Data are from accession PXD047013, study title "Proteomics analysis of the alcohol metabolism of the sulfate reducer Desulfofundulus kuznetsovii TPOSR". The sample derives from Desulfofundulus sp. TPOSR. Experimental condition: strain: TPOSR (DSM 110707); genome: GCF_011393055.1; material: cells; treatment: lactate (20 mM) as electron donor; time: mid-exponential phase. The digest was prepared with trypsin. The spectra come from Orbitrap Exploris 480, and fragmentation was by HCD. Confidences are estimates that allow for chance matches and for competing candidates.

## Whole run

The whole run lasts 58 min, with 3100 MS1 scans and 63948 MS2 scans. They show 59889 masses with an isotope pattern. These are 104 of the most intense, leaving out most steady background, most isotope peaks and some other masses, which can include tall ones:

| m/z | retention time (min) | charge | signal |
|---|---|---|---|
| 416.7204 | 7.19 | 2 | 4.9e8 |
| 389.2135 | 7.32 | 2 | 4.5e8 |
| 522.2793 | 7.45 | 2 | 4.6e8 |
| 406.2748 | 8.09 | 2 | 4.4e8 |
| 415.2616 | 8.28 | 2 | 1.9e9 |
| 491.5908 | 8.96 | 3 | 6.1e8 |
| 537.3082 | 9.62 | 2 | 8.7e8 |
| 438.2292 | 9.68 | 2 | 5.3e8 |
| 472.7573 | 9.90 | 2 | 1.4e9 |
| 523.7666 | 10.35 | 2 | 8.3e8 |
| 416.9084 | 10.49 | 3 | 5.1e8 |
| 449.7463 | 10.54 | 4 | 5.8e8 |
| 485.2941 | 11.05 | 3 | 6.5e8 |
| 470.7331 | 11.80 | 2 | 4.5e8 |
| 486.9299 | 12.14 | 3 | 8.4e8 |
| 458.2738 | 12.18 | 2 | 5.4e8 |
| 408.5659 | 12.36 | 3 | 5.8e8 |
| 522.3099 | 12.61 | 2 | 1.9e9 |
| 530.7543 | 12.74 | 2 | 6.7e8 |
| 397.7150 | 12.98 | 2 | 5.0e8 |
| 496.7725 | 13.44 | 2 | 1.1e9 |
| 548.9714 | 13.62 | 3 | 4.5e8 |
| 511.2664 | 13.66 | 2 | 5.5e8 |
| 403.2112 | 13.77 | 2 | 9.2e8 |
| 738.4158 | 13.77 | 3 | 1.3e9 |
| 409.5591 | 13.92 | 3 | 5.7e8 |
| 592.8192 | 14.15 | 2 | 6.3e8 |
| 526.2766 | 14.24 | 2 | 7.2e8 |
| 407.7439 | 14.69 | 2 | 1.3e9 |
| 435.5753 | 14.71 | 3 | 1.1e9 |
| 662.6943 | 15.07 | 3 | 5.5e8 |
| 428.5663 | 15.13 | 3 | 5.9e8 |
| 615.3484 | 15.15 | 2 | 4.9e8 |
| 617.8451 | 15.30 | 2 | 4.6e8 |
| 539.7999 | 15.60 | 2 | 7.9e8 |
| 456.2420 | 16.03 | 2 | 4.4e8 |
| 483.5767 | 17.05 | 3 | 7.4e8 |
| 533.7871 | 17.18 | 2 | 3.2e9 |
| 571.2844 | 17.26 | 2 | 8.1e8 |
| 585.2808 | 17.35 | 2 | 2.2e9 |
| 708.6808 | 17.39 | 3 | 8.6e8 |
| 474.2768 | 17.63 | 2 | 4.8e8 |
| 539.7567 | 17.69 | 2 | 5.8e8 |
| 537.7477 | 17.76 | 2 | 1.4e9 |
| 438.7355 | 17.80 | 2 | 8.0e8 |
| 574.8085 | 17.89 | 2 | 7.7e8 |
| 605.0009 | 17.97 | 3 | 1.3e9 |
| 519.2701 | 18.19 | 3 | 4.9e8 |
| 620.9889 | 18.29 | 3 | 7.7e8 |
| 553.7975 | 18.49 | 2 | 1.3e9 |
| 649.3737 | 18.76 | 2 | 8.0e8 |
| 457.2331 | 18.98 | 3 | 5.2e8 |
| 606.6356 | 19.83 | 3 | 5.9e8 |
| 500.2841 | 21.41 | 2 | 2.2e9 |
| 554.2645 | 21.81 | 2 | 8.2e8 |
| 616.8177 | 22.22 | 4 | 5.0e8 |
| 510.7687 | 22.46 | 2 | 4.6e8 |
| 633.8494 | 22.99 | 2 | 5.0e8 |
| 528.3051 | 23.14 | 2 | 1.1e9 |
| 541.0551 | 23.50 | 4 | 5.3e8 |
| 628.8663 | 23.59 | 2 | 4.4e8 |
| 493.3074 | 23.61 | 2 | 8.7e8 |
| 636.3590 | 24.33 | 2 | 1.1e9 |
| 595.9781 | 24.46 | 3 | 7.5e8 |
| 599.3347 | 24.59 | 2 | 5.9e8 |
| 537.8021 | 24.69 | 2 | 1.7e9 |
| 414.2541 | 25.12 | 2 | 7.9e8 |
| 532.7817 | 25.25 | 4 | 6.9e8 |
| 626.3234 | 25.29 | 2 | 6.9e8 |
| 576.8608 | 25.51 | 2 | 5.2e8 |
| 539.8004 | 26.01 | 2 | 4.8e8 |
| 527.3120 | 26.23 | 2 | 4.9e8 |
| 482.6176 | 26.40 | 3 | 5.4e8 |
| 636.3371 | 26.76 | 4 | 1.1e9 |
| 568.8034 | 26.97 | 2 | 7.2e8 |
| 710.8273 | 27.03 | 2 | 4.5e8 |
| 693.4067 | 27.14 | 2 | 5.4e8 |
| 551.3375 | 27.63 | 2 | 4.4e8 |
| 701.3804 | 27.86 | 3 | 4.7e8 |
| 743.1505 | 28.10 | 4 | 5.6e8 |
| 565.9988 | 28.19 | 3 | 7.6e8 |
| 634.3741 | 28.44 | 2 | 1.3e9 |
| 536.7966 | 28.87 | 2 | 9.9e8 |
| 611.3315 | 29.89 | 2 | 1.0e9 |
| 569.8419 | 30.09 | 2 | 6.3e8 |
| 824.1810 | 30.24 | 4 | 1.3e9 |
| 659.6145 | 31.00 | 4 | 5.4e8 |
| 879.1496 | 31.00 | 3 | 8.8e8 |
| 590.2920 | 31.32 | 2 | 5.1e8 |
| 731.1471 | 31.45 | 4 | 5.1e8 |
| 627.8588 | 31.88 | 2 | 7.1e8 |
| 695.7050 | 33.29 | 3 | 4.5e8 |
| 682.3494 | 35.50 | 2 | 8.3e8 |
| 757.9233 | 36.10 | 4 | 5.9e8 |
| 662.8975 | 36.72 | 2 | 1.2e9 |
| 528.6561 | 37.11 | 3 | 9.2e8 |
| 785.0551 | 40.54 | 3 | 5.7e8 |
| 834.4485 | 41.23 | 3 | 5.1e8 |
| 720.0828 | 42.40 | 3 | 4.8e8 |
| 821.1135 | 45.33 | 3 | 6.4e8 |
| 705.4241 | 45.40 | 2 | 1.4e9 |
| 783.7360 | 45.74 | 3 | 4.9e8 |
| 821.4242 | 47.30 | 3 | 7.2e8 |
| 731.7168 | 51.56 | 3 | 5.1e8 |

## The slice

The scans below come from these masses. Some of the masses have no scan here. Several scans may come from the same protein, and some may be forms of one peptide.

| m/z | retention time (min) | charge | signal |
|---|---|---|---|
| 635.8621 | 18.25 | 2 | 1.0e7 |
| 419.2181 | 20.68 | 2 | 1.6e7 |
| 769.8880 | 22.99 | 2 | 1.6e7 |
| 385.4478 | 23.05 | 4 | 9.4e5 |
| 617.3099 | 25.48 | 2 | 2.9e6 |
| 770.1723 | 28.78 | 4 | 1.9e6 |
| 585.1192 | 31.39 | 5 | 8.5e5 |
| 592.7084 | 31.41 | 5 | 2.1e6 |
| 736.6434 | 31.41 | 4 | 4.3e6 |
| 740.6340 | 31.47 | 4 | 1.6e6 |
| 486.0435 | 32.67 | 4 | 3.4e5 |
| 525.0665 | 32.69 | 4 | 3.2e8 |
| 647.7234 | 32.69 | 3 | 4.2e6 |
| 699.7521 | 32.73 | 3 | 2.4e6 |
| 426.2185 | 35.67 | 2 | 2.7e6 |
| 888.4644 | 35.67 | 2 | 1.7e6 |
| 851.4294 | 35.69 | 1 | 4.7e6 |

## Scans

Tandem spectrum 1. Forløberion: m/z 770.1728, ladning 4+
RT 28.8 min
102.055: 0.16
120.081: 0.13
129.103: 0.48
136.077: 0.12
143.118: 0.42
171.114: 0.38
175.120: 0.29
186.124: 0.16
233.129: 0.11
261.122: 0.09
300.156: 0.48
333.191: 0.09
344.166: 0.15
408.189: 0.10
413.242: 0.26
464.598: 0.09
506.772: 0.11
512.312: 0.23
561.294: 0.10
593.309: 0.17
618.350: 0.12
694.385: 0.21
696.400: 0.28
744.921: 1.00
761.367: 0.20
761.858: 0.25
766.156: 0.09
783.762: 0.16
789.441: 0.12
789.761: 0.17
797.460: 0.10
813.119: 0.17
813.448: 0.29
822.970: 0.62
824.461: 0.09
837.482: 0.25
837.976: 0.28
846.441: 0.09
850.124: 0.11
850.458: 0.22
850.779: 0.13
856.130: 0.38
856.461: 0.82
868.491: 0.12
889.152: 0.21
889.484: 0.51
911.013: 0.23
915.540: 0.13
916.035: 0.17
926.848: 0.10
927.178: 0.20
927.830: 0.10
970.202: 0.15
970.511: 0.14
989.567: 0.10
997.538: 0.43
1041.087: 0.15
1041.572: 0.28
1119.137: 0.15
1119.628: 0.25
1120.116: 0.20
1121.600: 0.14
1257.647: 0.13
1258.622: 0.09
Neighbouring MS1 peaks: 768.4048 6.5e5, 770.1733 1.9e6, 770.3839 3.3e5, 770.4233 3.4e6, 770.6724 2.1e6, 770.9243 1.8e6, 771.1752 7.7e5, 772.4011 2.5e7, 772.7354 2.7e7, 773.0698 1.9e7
Top hit: RGIELVEAEPYFGKPGVPGVDRPPTQLR (probable)
Assignments:
y14^2	744.921
internal-GIE	300.156
b9	997.538
y1	175.120
y13^2	696.400
internal-GIEL	413.242
y16^2	837.482
y17^2	911.013
y19^3	694.385
internal-PYFGK	593.309
b22^3	789.761
Imm-E	102.055
y19^2	1041.087
y10-NH3	1121.600
b18^2	970.511
b11	1257.647
Imm-F	120.081
y11^2	618.350
b8	868.491
Imm-Y	136.077
b7	797.460
y13^3	464.598

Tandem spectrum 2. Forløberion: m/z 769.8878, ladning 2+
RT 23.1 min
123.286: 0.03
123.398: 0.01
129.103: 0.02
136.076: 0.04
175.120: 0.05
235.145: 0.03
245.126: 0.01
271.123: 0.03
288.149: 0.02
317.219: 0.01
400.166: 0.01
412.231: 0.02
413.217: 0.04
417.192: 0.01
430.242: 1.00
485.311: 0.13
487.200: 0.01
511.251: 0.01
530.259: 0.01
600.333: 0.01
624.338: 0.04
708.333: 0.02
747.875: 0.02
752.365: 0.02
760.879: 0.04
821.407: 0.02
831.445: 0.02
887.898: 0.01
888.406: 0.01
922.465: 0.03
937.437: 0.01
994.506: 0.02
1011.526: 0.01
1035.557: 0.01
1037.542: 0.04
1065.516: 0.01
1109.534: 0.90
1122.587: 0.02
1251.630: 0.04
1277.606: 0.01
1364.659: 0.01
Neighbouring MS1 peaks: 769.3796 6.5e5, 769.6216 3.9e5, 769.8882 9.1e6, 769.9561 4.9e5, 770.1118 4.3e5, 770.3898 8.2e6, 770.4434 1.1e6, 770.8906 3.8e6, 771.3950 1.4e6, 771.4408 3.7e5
Top hit: MRESLTIYDPASR (secure)
Assignments:
y4	430.242
b9	1109.534
y1	175.120
precursor-H2O^2	760.879
y4-NH3	413.217
y11	1251.630
Imm-Y	136.076
y8	922.465
b2-NH3	271.123
y6	708.333
y10	1122.587
b2	288.149
b8	994.506
b7	831.445
y7	821.407
y4-H2O	412.231
y2-NH3	245.126
b12	1364.659
b3	417.192
b4-NH3	487.200
b3-NH3	400.166
y9	1035.557
b11	1277.606

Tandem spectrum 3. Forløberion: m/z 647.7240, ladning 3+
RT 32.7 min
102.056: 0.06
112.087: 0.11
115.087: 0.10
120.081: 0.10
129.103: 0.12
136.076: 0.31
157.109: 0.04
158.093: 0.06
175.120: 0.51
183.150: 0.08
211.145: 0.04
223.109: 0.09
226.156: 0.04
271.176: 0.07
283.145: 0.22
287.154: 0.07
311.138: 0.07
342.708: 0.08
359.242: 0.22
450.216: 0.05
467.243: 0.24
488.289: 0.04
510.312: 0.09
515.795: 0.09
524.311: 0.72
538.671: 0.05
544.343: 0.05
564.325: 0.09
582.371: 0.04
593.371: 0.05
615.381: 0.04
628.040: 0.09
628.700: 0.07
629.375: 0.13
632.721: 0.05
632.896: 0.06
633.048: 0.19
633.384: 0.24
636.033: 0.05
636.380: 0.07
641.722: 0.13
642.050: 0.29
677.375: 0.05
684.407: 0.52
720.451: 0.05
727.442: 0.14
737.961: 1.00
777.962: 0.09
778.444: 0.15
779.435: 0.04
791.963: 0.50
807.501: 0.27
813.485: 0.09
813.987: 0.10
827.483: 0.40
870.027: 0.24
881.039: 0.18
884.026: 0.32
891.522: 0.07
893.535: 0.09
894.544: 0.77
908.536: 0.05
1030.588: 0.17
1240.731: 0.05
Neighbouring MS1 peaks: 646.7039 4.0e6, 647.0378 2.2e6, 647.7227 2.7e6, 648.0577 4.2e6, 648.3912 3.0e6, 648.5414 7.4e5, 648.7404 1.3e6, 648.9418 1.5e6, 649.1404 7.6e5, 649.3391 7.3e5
Top hit: YFRPITLRPLPVEAIR (secure)
Assignments:
y13^2	737.961
y8	894.544
b8^2	524.311
y6	684.407
y1	175.120
b13^2	791.963
b14^2	827.483
b15^2	884.026
Imm-Y	136.076
precursor-NH3^3	642.050
y14-NH3^2	807.501
b3	467.243
a2	283.145
y3	359.242
y15-NH3^2	881.039
b8-NH3	1030.588
b12^2	727.442
precursor-H2O^3	641.722
b10^2	629.375
Imm-R-NH3	112.087
Imm-F	120.081
b9-NH3^2	564.325
b8-NH3^2	515.795
internal-PI-CO	183.150
y6^2	342.708
b2	311.138
b7	891.522
y2-NH3	271.176
y1-NH3	158.093
Imm-E	102.056
y11^2	632.896
b3-NH3	450.216
b5	677.375
y14^3	544.343
y15^3	593.371
b10-NH3	1240.731
y10^2	582.371
y1-H2O	157.109
internal-PI	211.145
y4	488.289

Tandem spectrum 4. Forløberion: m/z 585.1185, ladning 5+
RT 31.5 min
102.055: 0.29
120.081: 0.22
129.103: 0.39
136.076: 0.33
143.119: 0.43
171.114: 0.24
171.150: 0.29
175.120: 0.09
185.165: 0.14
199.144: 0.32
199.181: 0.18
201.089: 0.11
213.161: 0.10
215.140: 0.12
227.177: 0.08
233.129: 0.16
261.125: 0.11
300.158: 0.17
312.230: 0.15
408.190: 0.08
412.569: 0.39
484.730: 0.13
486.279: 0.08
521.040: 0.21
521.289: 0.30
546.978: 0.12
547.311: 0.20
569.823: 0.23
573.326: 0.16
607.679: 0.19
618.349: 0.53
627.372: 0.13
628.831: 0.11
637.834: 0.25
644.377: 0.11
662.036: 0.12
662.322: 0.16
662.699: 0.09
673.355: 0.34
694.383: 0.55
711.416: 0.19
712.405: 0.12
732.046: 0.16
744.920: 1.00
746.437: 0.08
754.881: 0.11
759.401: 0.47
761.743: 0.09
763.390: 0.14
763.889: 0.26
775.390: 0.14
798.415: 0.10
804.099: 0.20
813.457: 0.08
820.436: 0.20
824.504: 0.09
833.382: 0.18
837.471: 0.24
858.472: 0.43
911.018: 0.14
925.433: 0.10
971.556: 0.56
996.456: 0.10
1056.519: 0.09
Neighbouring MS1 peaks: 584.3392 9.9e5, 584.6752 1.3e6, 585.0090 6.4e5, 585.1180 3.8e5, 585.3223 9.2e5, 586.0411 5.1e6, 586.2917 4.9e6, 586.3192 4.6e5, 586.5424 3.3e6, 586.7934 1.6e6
Relative to scan 1, this peptide measures about 156.11 Da lighter. Shared peaks include scan 1's y1, y11^2, y14^2, y16^2, y17^2 and y19^3. Moved by the same mass, divided by the ion's charge: that scan's y13^3 to 412.569 (y11^3 here).
Top hit: GIELVEAEPYFGKPGVPGVDRPPTQLR (probable)
Assignments:
y14^2	744.920
y19^3	694.383
y11^2	618.349
a2	143.119
y11^3	412.569
Imm-Y	136.076
Imm-E	102.055
y16^2	837.471
b2	171.114
y10^2	569.823
Imm-F	120.081
y22^3	804.099
y6	711.416
y17^3	607.679
b3	300.158
y17^2	911.018
y18^3	662.036
y1	175.120
Likely interfering peptide: VVLVDADIGLR [z=2] - b2 199.144, b3 312.230, y6 644.377, y7 759.401, y8 858.472, y9 971.556

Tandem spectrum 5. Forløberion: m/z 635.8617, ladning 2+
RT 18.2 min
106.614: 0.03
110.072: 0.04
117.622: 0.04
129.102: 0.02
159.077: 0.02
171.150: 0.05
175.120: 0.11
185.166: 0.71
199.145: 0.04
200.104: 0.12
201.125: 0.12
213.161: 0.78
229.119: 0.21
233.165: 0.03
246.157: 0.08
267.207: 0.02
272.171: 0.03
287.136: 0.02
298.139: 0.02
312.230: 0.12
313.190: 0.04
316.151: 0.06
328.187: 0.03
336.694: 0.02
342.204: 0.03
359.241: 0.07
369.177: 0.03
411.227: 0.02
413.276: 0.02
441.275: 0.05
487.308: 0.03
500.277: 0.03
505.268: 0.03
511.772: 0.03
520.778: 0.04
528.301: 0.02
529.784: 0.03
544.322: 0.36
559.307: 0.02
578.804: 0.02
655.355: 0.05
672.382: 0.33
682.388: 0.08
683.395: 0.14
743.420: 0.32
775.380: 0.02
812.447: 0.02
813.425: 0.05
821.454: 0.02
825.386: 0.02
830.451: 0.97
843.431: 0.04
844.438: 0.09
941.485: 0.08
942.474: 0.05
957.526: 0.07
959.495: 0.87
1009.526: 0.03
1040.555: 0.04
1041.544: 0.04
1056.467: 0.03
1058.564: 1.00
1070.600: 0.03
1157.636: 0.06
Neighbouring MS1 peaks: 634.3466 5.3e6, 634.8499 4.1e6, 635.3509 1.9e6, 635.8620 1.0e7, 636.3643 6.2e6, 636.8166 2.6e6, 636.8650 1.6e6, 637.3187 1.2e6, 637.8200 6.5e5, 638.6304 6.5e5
Top hit: LVVESAQGQLAR (secure)
Assignments:
y10	1058.564
y8	830.451
y9	959.495
b2	213.161
a2	185.166
y5	544.322
y6	672.382
y7	743.420
internal-VE	229.119
internal-VE-CO	201.125
b3	312.230
internal-AQ	200.104
y1	175.120
y9-H2O	941.485
y2	246.157
y3	359.241
y11	1157.636
internal-VES	316.151
internal-VV-CO	171.150
y8-NH3	813.425
y9-NH3	942.474
y6-NH3	655.355
b4	441.275
y10-H2O^2	520.778
internal-VV	199.145
y10-NH3	1041.544
y10-H2O	1040.555
internal-QLA	313.190
y10^2	529.784
internal-VVE	328.187
a4	413.276
b5	528.301
internal-SAQ	287.136
y8-H2O	812.447
internal-VES-H2O	298.139
y6^2	336.694
internal-SA	159.077

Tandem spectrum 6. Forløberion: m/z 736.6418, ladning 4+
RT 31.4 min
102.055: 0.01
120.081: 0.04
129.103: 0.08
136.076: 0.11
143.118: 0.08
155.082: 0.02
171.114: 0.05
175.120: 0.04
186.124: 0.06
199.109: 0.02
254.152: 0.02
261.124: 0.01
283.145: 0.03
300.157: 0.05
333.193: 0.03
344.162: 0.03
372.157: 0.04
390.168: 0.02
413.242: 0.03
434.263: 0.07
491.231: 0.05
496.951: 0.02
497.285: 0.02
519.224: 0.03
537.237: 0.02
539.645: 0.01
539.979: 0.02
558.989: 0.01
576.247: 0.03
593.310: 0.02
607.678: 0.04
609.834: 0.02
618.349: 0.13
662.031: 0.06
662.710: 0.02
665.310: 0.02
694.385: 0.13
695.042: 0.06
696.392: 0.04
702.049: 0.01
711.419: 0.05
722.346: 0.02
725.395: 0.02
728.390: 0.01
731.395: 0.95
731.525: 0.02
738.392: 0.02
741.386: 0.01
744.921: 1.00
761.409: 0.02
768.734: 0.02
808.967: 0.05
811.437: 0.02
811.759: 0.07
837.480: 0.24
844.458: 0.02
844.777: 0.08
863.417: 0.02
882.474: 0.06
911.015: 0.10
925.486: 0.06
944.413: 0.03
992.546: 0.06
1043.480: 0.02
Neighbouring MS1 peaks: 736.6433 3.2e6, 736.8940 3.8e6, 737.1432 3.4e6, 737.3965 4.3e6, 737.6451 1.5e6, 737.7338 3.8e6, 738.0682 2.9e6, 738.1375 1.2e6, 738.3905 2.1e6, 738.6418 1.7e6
Compared with scan 4, this peptide measures about 21.98 Da heavier. The peaks in common include scan 4's y6, y11^2, y14^2, y16^2, y17^2, y17^3, y18^3 and y19^3.
Top hit: GIELVEAEPYFGKPGVPGVDRPPTQLR with a sodium ion in place of a proton (+21.982 Da); the site is not settled (probable)
Assignments:
y14^2	744.921
y16^2	837.480
y11^2	618.349
y19^3	694.385
Imm-Y	136.076
y17^2	911.015
a2	143.118
y7^2	434.263
y18^2	992.546
y18^3	662.031
internal-GK	186.124
b3	300.157
y6	711.419
b2	171.114
y15^2	808.967
y13^2	696.392
y17^3	607.678
internal-EPY-H2O	372.157
Imm-F	120.081
y1	175.120
internal-FGK	333.193
b4	413.242
internal-PT	199.109
y14^3+i	497.285
y15^3+i	539.979
internal-PG	155.082
internal-EPYF	537.237
y11-NH3^2	609.834
internal-PGV	254.152
y14^3	496.951
internal-EPY	390.168
b8	863.417
internal-PYFGK	593.310
internal-PY	261.124
Imm-E	102.055
y15^3	539.645

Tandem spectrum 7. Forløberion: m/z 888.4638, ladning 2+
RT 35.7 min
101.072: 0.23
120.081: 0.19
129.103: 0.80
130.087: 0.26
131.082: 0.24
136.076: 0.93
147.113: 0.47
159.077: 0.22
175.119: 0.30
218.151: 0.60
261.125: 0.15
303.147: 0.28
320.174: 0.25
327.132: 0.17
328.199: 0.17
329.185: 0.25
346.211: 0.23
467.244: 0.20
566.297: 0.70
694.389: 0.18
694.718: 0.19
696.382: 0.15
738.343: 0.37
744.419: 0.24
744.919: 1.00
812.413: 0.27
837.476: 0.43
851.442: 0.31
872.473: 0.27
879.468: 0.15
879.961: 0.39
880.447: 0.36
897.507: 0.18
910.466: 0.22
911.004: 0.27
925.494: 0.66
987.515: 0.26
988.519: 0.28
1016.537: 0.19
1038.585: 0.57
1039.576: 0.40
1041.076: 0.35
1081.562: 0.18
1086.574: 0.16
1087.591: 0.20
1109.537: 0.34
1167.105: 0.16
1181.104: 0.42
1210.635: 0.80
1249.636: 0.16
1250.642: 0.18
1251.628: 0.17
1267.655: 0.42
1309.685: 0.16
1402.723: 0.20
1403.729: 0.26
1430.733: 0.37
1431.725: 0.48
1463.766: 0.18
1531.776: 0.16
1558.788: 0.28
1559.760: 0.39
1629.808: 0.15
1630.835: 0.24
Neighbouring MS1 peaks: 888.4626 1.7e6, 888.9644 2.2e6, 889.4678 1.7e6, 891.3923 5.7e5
Top hit: no reliable match

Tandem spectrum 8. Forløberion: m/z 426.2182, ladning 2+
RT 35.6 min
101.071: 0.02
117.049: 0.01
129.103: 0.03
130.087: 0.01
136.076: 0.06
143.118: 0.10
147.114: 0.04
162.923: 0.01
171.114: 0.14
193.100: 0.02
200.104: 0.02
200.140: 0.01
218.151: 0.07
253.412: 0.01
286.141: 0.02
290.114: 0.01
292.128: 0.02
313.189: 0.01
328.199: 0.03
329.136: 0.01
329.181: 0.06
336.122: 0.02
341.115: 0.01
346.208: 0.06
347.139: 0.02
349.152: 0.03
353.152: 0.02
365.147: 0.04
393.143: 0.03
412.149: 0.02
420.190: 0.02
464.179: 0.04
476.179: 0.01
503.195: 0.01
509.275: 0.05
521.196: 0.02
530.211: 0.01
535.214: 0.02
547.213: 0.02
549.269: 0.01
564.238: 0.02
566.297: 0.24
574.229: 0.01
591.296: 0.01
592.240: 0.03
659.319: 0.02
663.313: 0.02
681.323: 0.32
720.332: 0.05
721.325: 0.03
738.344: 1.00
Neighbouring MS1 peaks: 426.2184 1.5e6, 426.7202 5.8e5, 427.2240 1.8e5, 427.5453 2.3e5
Top hit: LGDGYQAK (secure)
Assignments:
y7	738.344
y6	681.323
y5	566.297
b2	171.114
a2	143.118
y2	218.151
y3	346.208
y3-NH3	329.181
Imm-Y	136.076
y7-H2O	720.332
y4	509.275
y1	147.114
internal-DGYQ	464.179
internal-GDGY	393.143
y7-NH3	721.325
y1-H2O	129.103
internal-GYQ	349.152
y3-H2O	328.199
Imm-Q	101.071
internal-QA	200.104
internal-DGY	336.122
b3	286.141
internal-YQ	292.128
internal-GYQA	420.190
y6-H2O	663.313
y1-NH3	130.087
y5-NH3	549.269
y2-H2O	200.140

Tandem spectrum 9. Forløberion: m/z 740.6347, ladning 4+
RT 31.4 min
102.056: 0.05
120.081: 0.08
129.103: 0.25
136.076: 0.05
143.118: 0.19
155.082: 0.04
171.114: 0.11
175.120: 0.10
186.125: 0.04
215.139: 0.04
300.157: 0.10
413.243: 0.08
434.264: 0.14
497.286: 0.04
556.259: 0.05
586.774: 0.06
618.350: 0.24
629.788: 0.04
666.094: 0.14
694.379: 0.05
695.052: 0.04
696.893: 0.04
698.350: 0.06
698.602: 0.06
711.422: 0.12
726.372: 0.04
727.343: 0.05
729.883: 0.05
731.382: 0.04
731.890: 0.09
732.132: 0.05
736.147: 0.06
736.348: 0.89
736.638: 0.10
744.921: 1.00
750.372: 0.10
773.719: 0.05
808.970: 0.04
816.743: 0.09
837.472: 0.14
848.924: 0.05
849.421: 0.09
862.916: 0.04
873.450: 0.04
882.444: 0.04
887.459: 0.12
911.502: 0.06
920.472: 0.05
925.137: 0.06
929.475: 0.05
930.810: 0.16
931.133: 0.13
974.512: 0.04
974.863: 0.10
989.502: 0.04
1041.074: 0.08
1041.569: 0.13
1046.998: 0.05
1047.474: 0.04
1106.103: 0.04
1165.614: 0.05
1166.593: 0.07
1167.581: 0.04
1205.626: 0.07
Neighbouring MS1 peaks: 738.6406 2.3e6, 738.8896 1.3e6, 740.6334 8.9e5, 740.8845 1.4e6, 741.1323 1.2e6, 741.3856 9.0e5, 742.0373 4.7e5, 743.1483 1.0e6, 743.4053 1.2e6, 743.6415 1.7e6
Compared with scan 4, the neutral mass is about 37.95 Da heavier. Shared peaks include scan 4's b2, b3, y1, y6, y11^2, y14^2, y16^2 and y19^3. Shifted by that mass, divided by the ion's charge: that scan's y22^3 to 816.743.
Top hit: GIELVEAEPYFGKPGVPGVDRPPTQLR with a potassium ion in place of a proton (+37.956 Da) (unlocalised) (probable)
Assignments:
y14^2	744.921
b13^2	736.348
y11^2	618.350
a2	143.118
y7^2	434.264
y16^2	837.472
y19^2+i	1041.569
y6	711.422
y24^3	887.459
b2	171.114
b21^3	750.372
y1	175.120
b3	300.157
y22^3	816.743
Imm-F	120.081
y19^2	1041.074
b4	413.243
precursor-H2O^4	736.147
b20^2	1046.998
y19^3	694.379
b13-H2O^2	727.343
Imm-E	102.056
Imm-Y	136.076
y15^2	808.970
internal-PG	155.082
b16^2	862.916
b19^2	989.502
internal-GK	186.125

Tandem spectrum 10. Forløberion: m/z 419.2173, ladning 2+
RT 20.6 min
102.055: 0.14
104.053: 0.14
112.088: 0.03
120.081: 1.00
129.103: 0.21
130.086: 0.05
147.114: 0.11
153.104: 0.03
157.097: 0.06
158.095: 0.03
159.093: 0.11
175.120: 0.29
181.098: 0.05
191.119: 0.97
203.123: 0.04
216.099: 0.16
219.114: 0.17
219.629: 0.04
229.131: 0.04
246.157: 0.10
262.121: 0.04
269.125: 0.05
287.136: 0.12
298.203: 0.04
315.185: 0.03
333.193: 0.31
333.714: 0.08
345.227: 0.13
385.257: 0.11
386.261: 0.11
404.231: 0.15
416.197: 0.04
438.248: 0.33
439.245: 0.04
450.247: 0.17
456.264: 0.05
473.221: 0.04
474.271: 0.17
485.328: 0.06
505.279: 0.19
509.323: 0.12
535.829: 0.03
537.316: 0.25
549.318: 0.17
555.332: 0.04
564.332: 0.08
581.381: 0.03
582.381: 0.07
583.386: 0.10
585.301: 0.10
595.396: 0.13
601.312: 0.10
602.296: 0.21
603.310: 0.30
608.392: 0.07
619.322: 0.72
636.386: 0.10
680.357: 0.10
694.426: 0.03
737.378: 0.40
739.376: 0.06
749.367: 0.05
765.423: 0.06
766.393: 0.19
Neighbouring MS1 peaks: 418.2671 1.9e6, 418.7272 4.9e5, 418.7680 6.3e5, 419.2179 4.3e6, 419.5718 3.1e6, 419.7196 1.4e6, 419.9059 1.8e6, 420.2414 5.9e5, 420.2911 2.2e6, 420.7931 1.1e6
Top hit: AFNTAWK (secure)
Assignments:
Imm-F	120.081
a2	191.119
y5	619.322
y2	333.193
y5-NH3	602.296
y1-H2O	129.103
y4	505.279
y6	766.393
b2	219.114
internal-NT	216.099
y3	404.231
internal-NTA	287.136
Imm-W	159.093
y1	147.114
y5-H2O	601.312
y6-NH3	749.367
internal-NTA-H2O	269.125
y1-NH3	130.086
internal-FN	262.121
b4-H2O	416.197
y2-H2O	315.185

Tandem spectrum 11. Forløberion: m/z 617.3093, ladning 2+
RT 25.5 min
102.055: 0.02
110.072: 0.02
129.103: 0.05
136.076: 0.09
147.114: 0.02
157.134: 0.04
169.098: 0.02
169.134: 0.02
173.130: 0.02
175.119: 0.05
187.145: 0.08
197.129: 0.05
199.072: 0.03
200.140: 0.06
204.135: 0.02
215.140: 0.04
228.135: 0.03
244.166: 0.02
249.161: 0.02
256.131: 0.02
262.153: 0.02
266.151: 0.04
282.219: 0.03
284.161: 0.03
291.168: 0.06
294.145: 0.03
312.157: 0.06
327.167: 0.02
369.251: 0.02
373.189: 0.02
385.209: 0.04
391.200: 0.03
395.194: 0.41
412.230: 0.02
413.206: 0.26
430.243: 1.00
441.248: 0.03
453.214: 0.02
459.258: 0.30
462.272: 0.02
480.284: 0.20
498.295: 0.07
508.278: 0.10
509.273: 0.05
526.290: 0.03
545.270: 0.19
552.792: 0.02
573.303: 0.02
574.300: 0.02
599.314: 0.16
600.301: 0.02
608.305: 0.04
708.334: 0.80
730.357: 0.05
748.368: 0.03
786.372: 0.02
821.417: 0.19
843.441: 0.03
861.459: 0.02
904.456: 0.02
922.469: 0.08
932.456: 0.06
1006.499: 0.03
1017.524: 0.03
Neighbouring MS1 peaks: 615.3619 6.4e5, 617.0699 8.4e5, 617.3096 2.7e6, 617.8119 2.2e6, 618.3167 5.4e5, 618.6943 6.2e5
Top hit: ES[Dehydrated]LTIYDPASR (uncertain); alternatively E[Dehydrated]SLTIYDPASR (outside chance); alternatively ESLT[Dehydrated]IYDPASR (outside chance)
Assignments (best match):
y4	430.243
y6	708.334
b4-H2O	395.194
b4	413.206
y5	545.270
y7	821.417
b5-H2O	508.278
Imm-Y	136.076
internal-LT-CO	187.145
y8	922.469
a5	498.295
b3	312.157
internal-LT-H2O	197.129
y9-H2O^2	509.273
y1	175.119
precursor-H2O^2	608.305
internal-LT	215.140
a4	385.209
b5	526.290
b3-H2O	294.145
a3	284.161
b2	199.072
y10^2	552.792
y4-H2O	412.230
y8-H2O	904.456
a1	102.055
internal-PAS	256.131
internal-PA	169.098
b7-H2O	786.372
y2	262.153

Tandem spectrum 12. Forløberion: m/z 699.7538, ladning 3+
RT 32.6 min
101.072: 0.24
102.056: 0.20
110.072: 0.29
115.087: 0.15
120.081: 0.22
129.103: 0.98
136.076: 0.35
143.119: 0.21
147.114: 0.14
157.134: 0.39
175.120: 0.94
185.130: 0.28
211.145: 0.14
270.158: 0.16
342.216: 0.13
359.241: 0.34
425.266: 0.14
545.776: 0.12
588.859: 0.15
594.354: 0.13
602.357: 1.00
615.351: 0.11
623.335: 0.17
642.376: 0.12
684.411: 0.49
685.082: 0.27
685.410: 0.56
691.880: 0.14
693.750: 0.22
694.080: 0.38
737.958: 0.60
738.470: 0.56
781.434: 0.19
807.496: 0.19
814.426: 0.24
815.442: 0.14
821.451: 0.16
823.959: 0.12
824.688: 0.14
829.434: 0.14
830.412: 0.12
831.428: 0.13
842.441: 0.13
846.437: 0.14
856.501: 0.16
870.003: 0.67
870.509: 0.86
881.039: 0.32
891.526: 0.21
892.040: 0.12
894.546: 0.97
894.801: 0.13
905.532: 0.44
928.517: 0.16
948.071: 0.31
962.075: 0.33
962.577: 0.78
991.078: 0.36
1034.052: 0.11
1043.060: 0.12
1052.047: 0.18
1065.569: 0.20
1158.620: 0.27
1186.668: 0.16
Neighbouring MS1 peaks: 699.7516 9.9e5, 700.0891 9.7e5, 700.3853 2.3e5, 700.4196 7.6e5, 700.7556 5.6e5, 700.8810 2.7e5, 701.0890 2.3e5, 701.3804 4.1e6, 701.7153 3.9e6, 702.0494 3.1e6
Relative to scan 3, the neutral mass is about 156.09 Da heavier. Shared peaks include that scan's y1, y3, y6, y8 and y13^2. Shifted by that mass, divided by the ion's charge: that scan's b3 to 623.335 (b5 here), b8^2 to 602.357 (b10^2 here), b13^2 to 870.003 (b15^2 here), b14^2 to 905.532 (b16^2 here), b15^2 to 962.075 (b17^2 here).
Top hit: VGYFRPITLRPLPVEAIR (probable)
Assignments:
b10^2	602.357
a2	129.103
y8	894.546
y1	175.120
b15^2+i	870.509
y16-NH3^2	962.577
b15^2	870.003
y13^2	737.958
y6	684.411
b16^2	905.532
internal-AI-CO	157.134
precursor-NH3^3	694.080
y17-NH3^2	991.078
Imm-Y	136.076
y3	359.241
b17^2	962.075
y15-NH3^2	881.039
internal-AI	185.130
Imm-F	120.081
precursor-H2O^3	693.750
Imm-E	102.056
y14-NH3^2	807.496
b5	623.335
b10-NH3	1186.668
internal-PI	211.145
y3-NH3	342.216
b11-NH3^2	642.376

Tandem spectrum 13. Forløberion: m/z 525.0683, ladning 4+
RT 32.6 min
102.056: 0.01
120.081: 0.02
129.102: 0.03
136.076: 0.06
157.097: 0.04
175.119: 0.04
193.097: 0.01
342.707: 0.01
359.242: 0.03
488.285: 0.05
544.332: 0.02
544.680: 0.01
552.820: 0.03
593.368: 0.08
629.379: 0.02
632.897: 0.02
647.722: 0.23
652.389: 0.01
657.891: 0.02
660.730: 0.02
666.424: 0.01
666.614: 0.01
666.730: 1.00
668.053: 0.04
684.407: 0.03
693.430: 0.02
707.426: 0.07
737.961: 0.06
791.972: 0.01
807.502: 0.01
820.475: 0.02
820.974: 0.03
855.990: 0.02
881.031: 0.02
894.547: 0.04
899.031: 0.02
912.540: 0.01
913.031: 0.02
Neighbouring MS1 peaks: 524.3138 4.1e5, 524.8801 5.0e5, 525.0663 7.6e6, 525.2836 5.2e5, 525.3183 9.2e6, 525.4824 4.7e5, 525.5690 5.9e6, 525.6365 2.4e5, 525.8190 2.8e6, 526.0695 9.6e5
The same neutral mass as scan 12, in a different charge state and at about the same time. Shared peaks include that scan's y1, y3, y6, y8 and y13^2.
Top hit: VGYFRPITLRPLPVEAIR (secure)
Assignments:
y17^3	666.730
y16^3	647.722
y15^3	593.368
b12^2	707.426
y13^2	737.961
Imm-Y	136.076
y4	488.285
y1	175.119
y8	894.547
b2	157.097
a2	129.102
y3	359.242
y6	684.407
Imm-F	120.081
y11^2	632.897
y15-NH3^2	881.031
y14-NH3^2	807.502
y6^2	342.707
Imm-E	102.056

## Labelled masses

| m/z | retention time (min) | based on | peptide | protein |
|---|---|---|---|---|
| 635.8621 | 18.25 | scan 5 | LVVESAQGQLAR | 2-oxoglutarate ferredoxin oxidoreductase subunit alpha (A0A1M6HUB1) |
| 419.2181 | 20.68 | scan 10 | AFNTAWK | 2-oxoglutarate ferredoxin oxidoreductase subunit alpha (A0A1M6HUB1) |
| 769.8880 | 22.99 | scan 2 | MRESLTIYDPASR | 2-oxoglutarate ferredoxin oxidoreductase subunit alpha (A0A1M6HUB1) |
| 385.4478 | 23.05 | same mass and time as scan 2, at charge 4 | MRESLTIYDPASR | 2-oxoglutarate ferredoxin oxidoreductase subunit alpha (A0A1M6HUB1) |
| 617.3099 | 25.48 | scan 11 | ES[Dehydrated]LTIYDPASR (only a guess) | 2-oxoglutarate ferredoxin oxidoreductase subunit alpha (A0A1M6HUB1), if the peptide is right |
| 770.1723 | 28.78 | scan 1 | RGIELVEAEPYFGKPGVPGVDRPPTQLR | 2-oxoglutarate ferredoxin oxidoreductase subunit alpha (A0A1M6HUB1) |
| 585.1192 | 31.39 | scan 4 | GIELVEAEPYFGKPGVPGVDRPPTQLR | 2-oxoglutarate ferredoxin oxidoreductase subunit alpha (A0A1M6HUB1) |
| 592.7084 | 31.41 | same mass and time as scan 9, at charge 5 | GIELVEAEPYFGKPGVPGVDRPPTQLR with a potassium ion in place of a proton (+37.956 Da); the site is not settled | 2-oxoglutarate ferredoxin oxidoreductase subunit alpha (A0A1M6HUB1) |
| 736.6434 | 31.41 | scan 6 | GIELVEAEPYFGKPGVPGVDRPPTQLR with a sodium ion in place of a proton (+21.982 Da) (unlocalised) | 2-oxoglutarate ferredoxin oxidoreductase subunit alpha (A0A1M6HUB1) |
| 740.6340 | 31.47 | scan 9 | GIELVEAEPYFGKPGVPGVDRPPTQLR + a potassium ion in place of a proton (+37.956 Da) (site open) | 2-oxoglutarate ferredoxin oxidoreductase subunit alpha (A0A1M6HUB1) |
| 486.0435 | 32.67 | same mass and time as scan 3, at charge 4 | YFRPITLRPLPVEAIR | 2-oxoglutarate ferredoxin oxidoreductase subunit alpha (A0A1M6HUB1) |
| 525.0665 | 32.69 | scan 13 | VGYFRPITLRPLPVEAIR | 2-oxoglutarate ferredoxin oxidoreductase subunit alpha (A0A1M6HUB1) |
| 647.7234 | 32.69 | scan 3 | YFRPITLRPLPVEAIR | 2-oxoglutarate ferredoxin oxidoreductase subunit alpha (A0A1M6HUB1) |
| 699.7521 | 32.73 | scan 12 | VGYFRPITLRPLPVEAIR | 2-oxoglutarate ferredoxin oxidoreductase subunit alpha (A0A1M6HUB1) |
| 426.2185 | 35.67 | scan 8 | LGDGYQAK | 2-oxoglutarate ferredoxin oxidoreductase subunit alpha (A0A1M6HUB1) |
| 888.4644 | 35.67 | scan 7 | unknown | - |
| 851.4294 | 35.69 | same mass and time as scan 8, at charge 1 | LGDGYQAK | 2-oxoglutarate ferredoxin oxidoreductase subunit alpha (A0A1M6HUB1) |

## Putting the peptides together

- Scans 1, 2, 3, 4, 5, 6, 8, 9, 10, 12 and 13: 8 peptides of 2-oxoglutarate ferredoxin oxidoreductase subunit alpha (SAMN02745219_02100, A0A1M6HUB1, Desulfofundulus thermosubterraneus). These scans cover residues 160-166, 174-221, 287-304 and 314-325 of its 362 residues. Scan 11 may belong here too.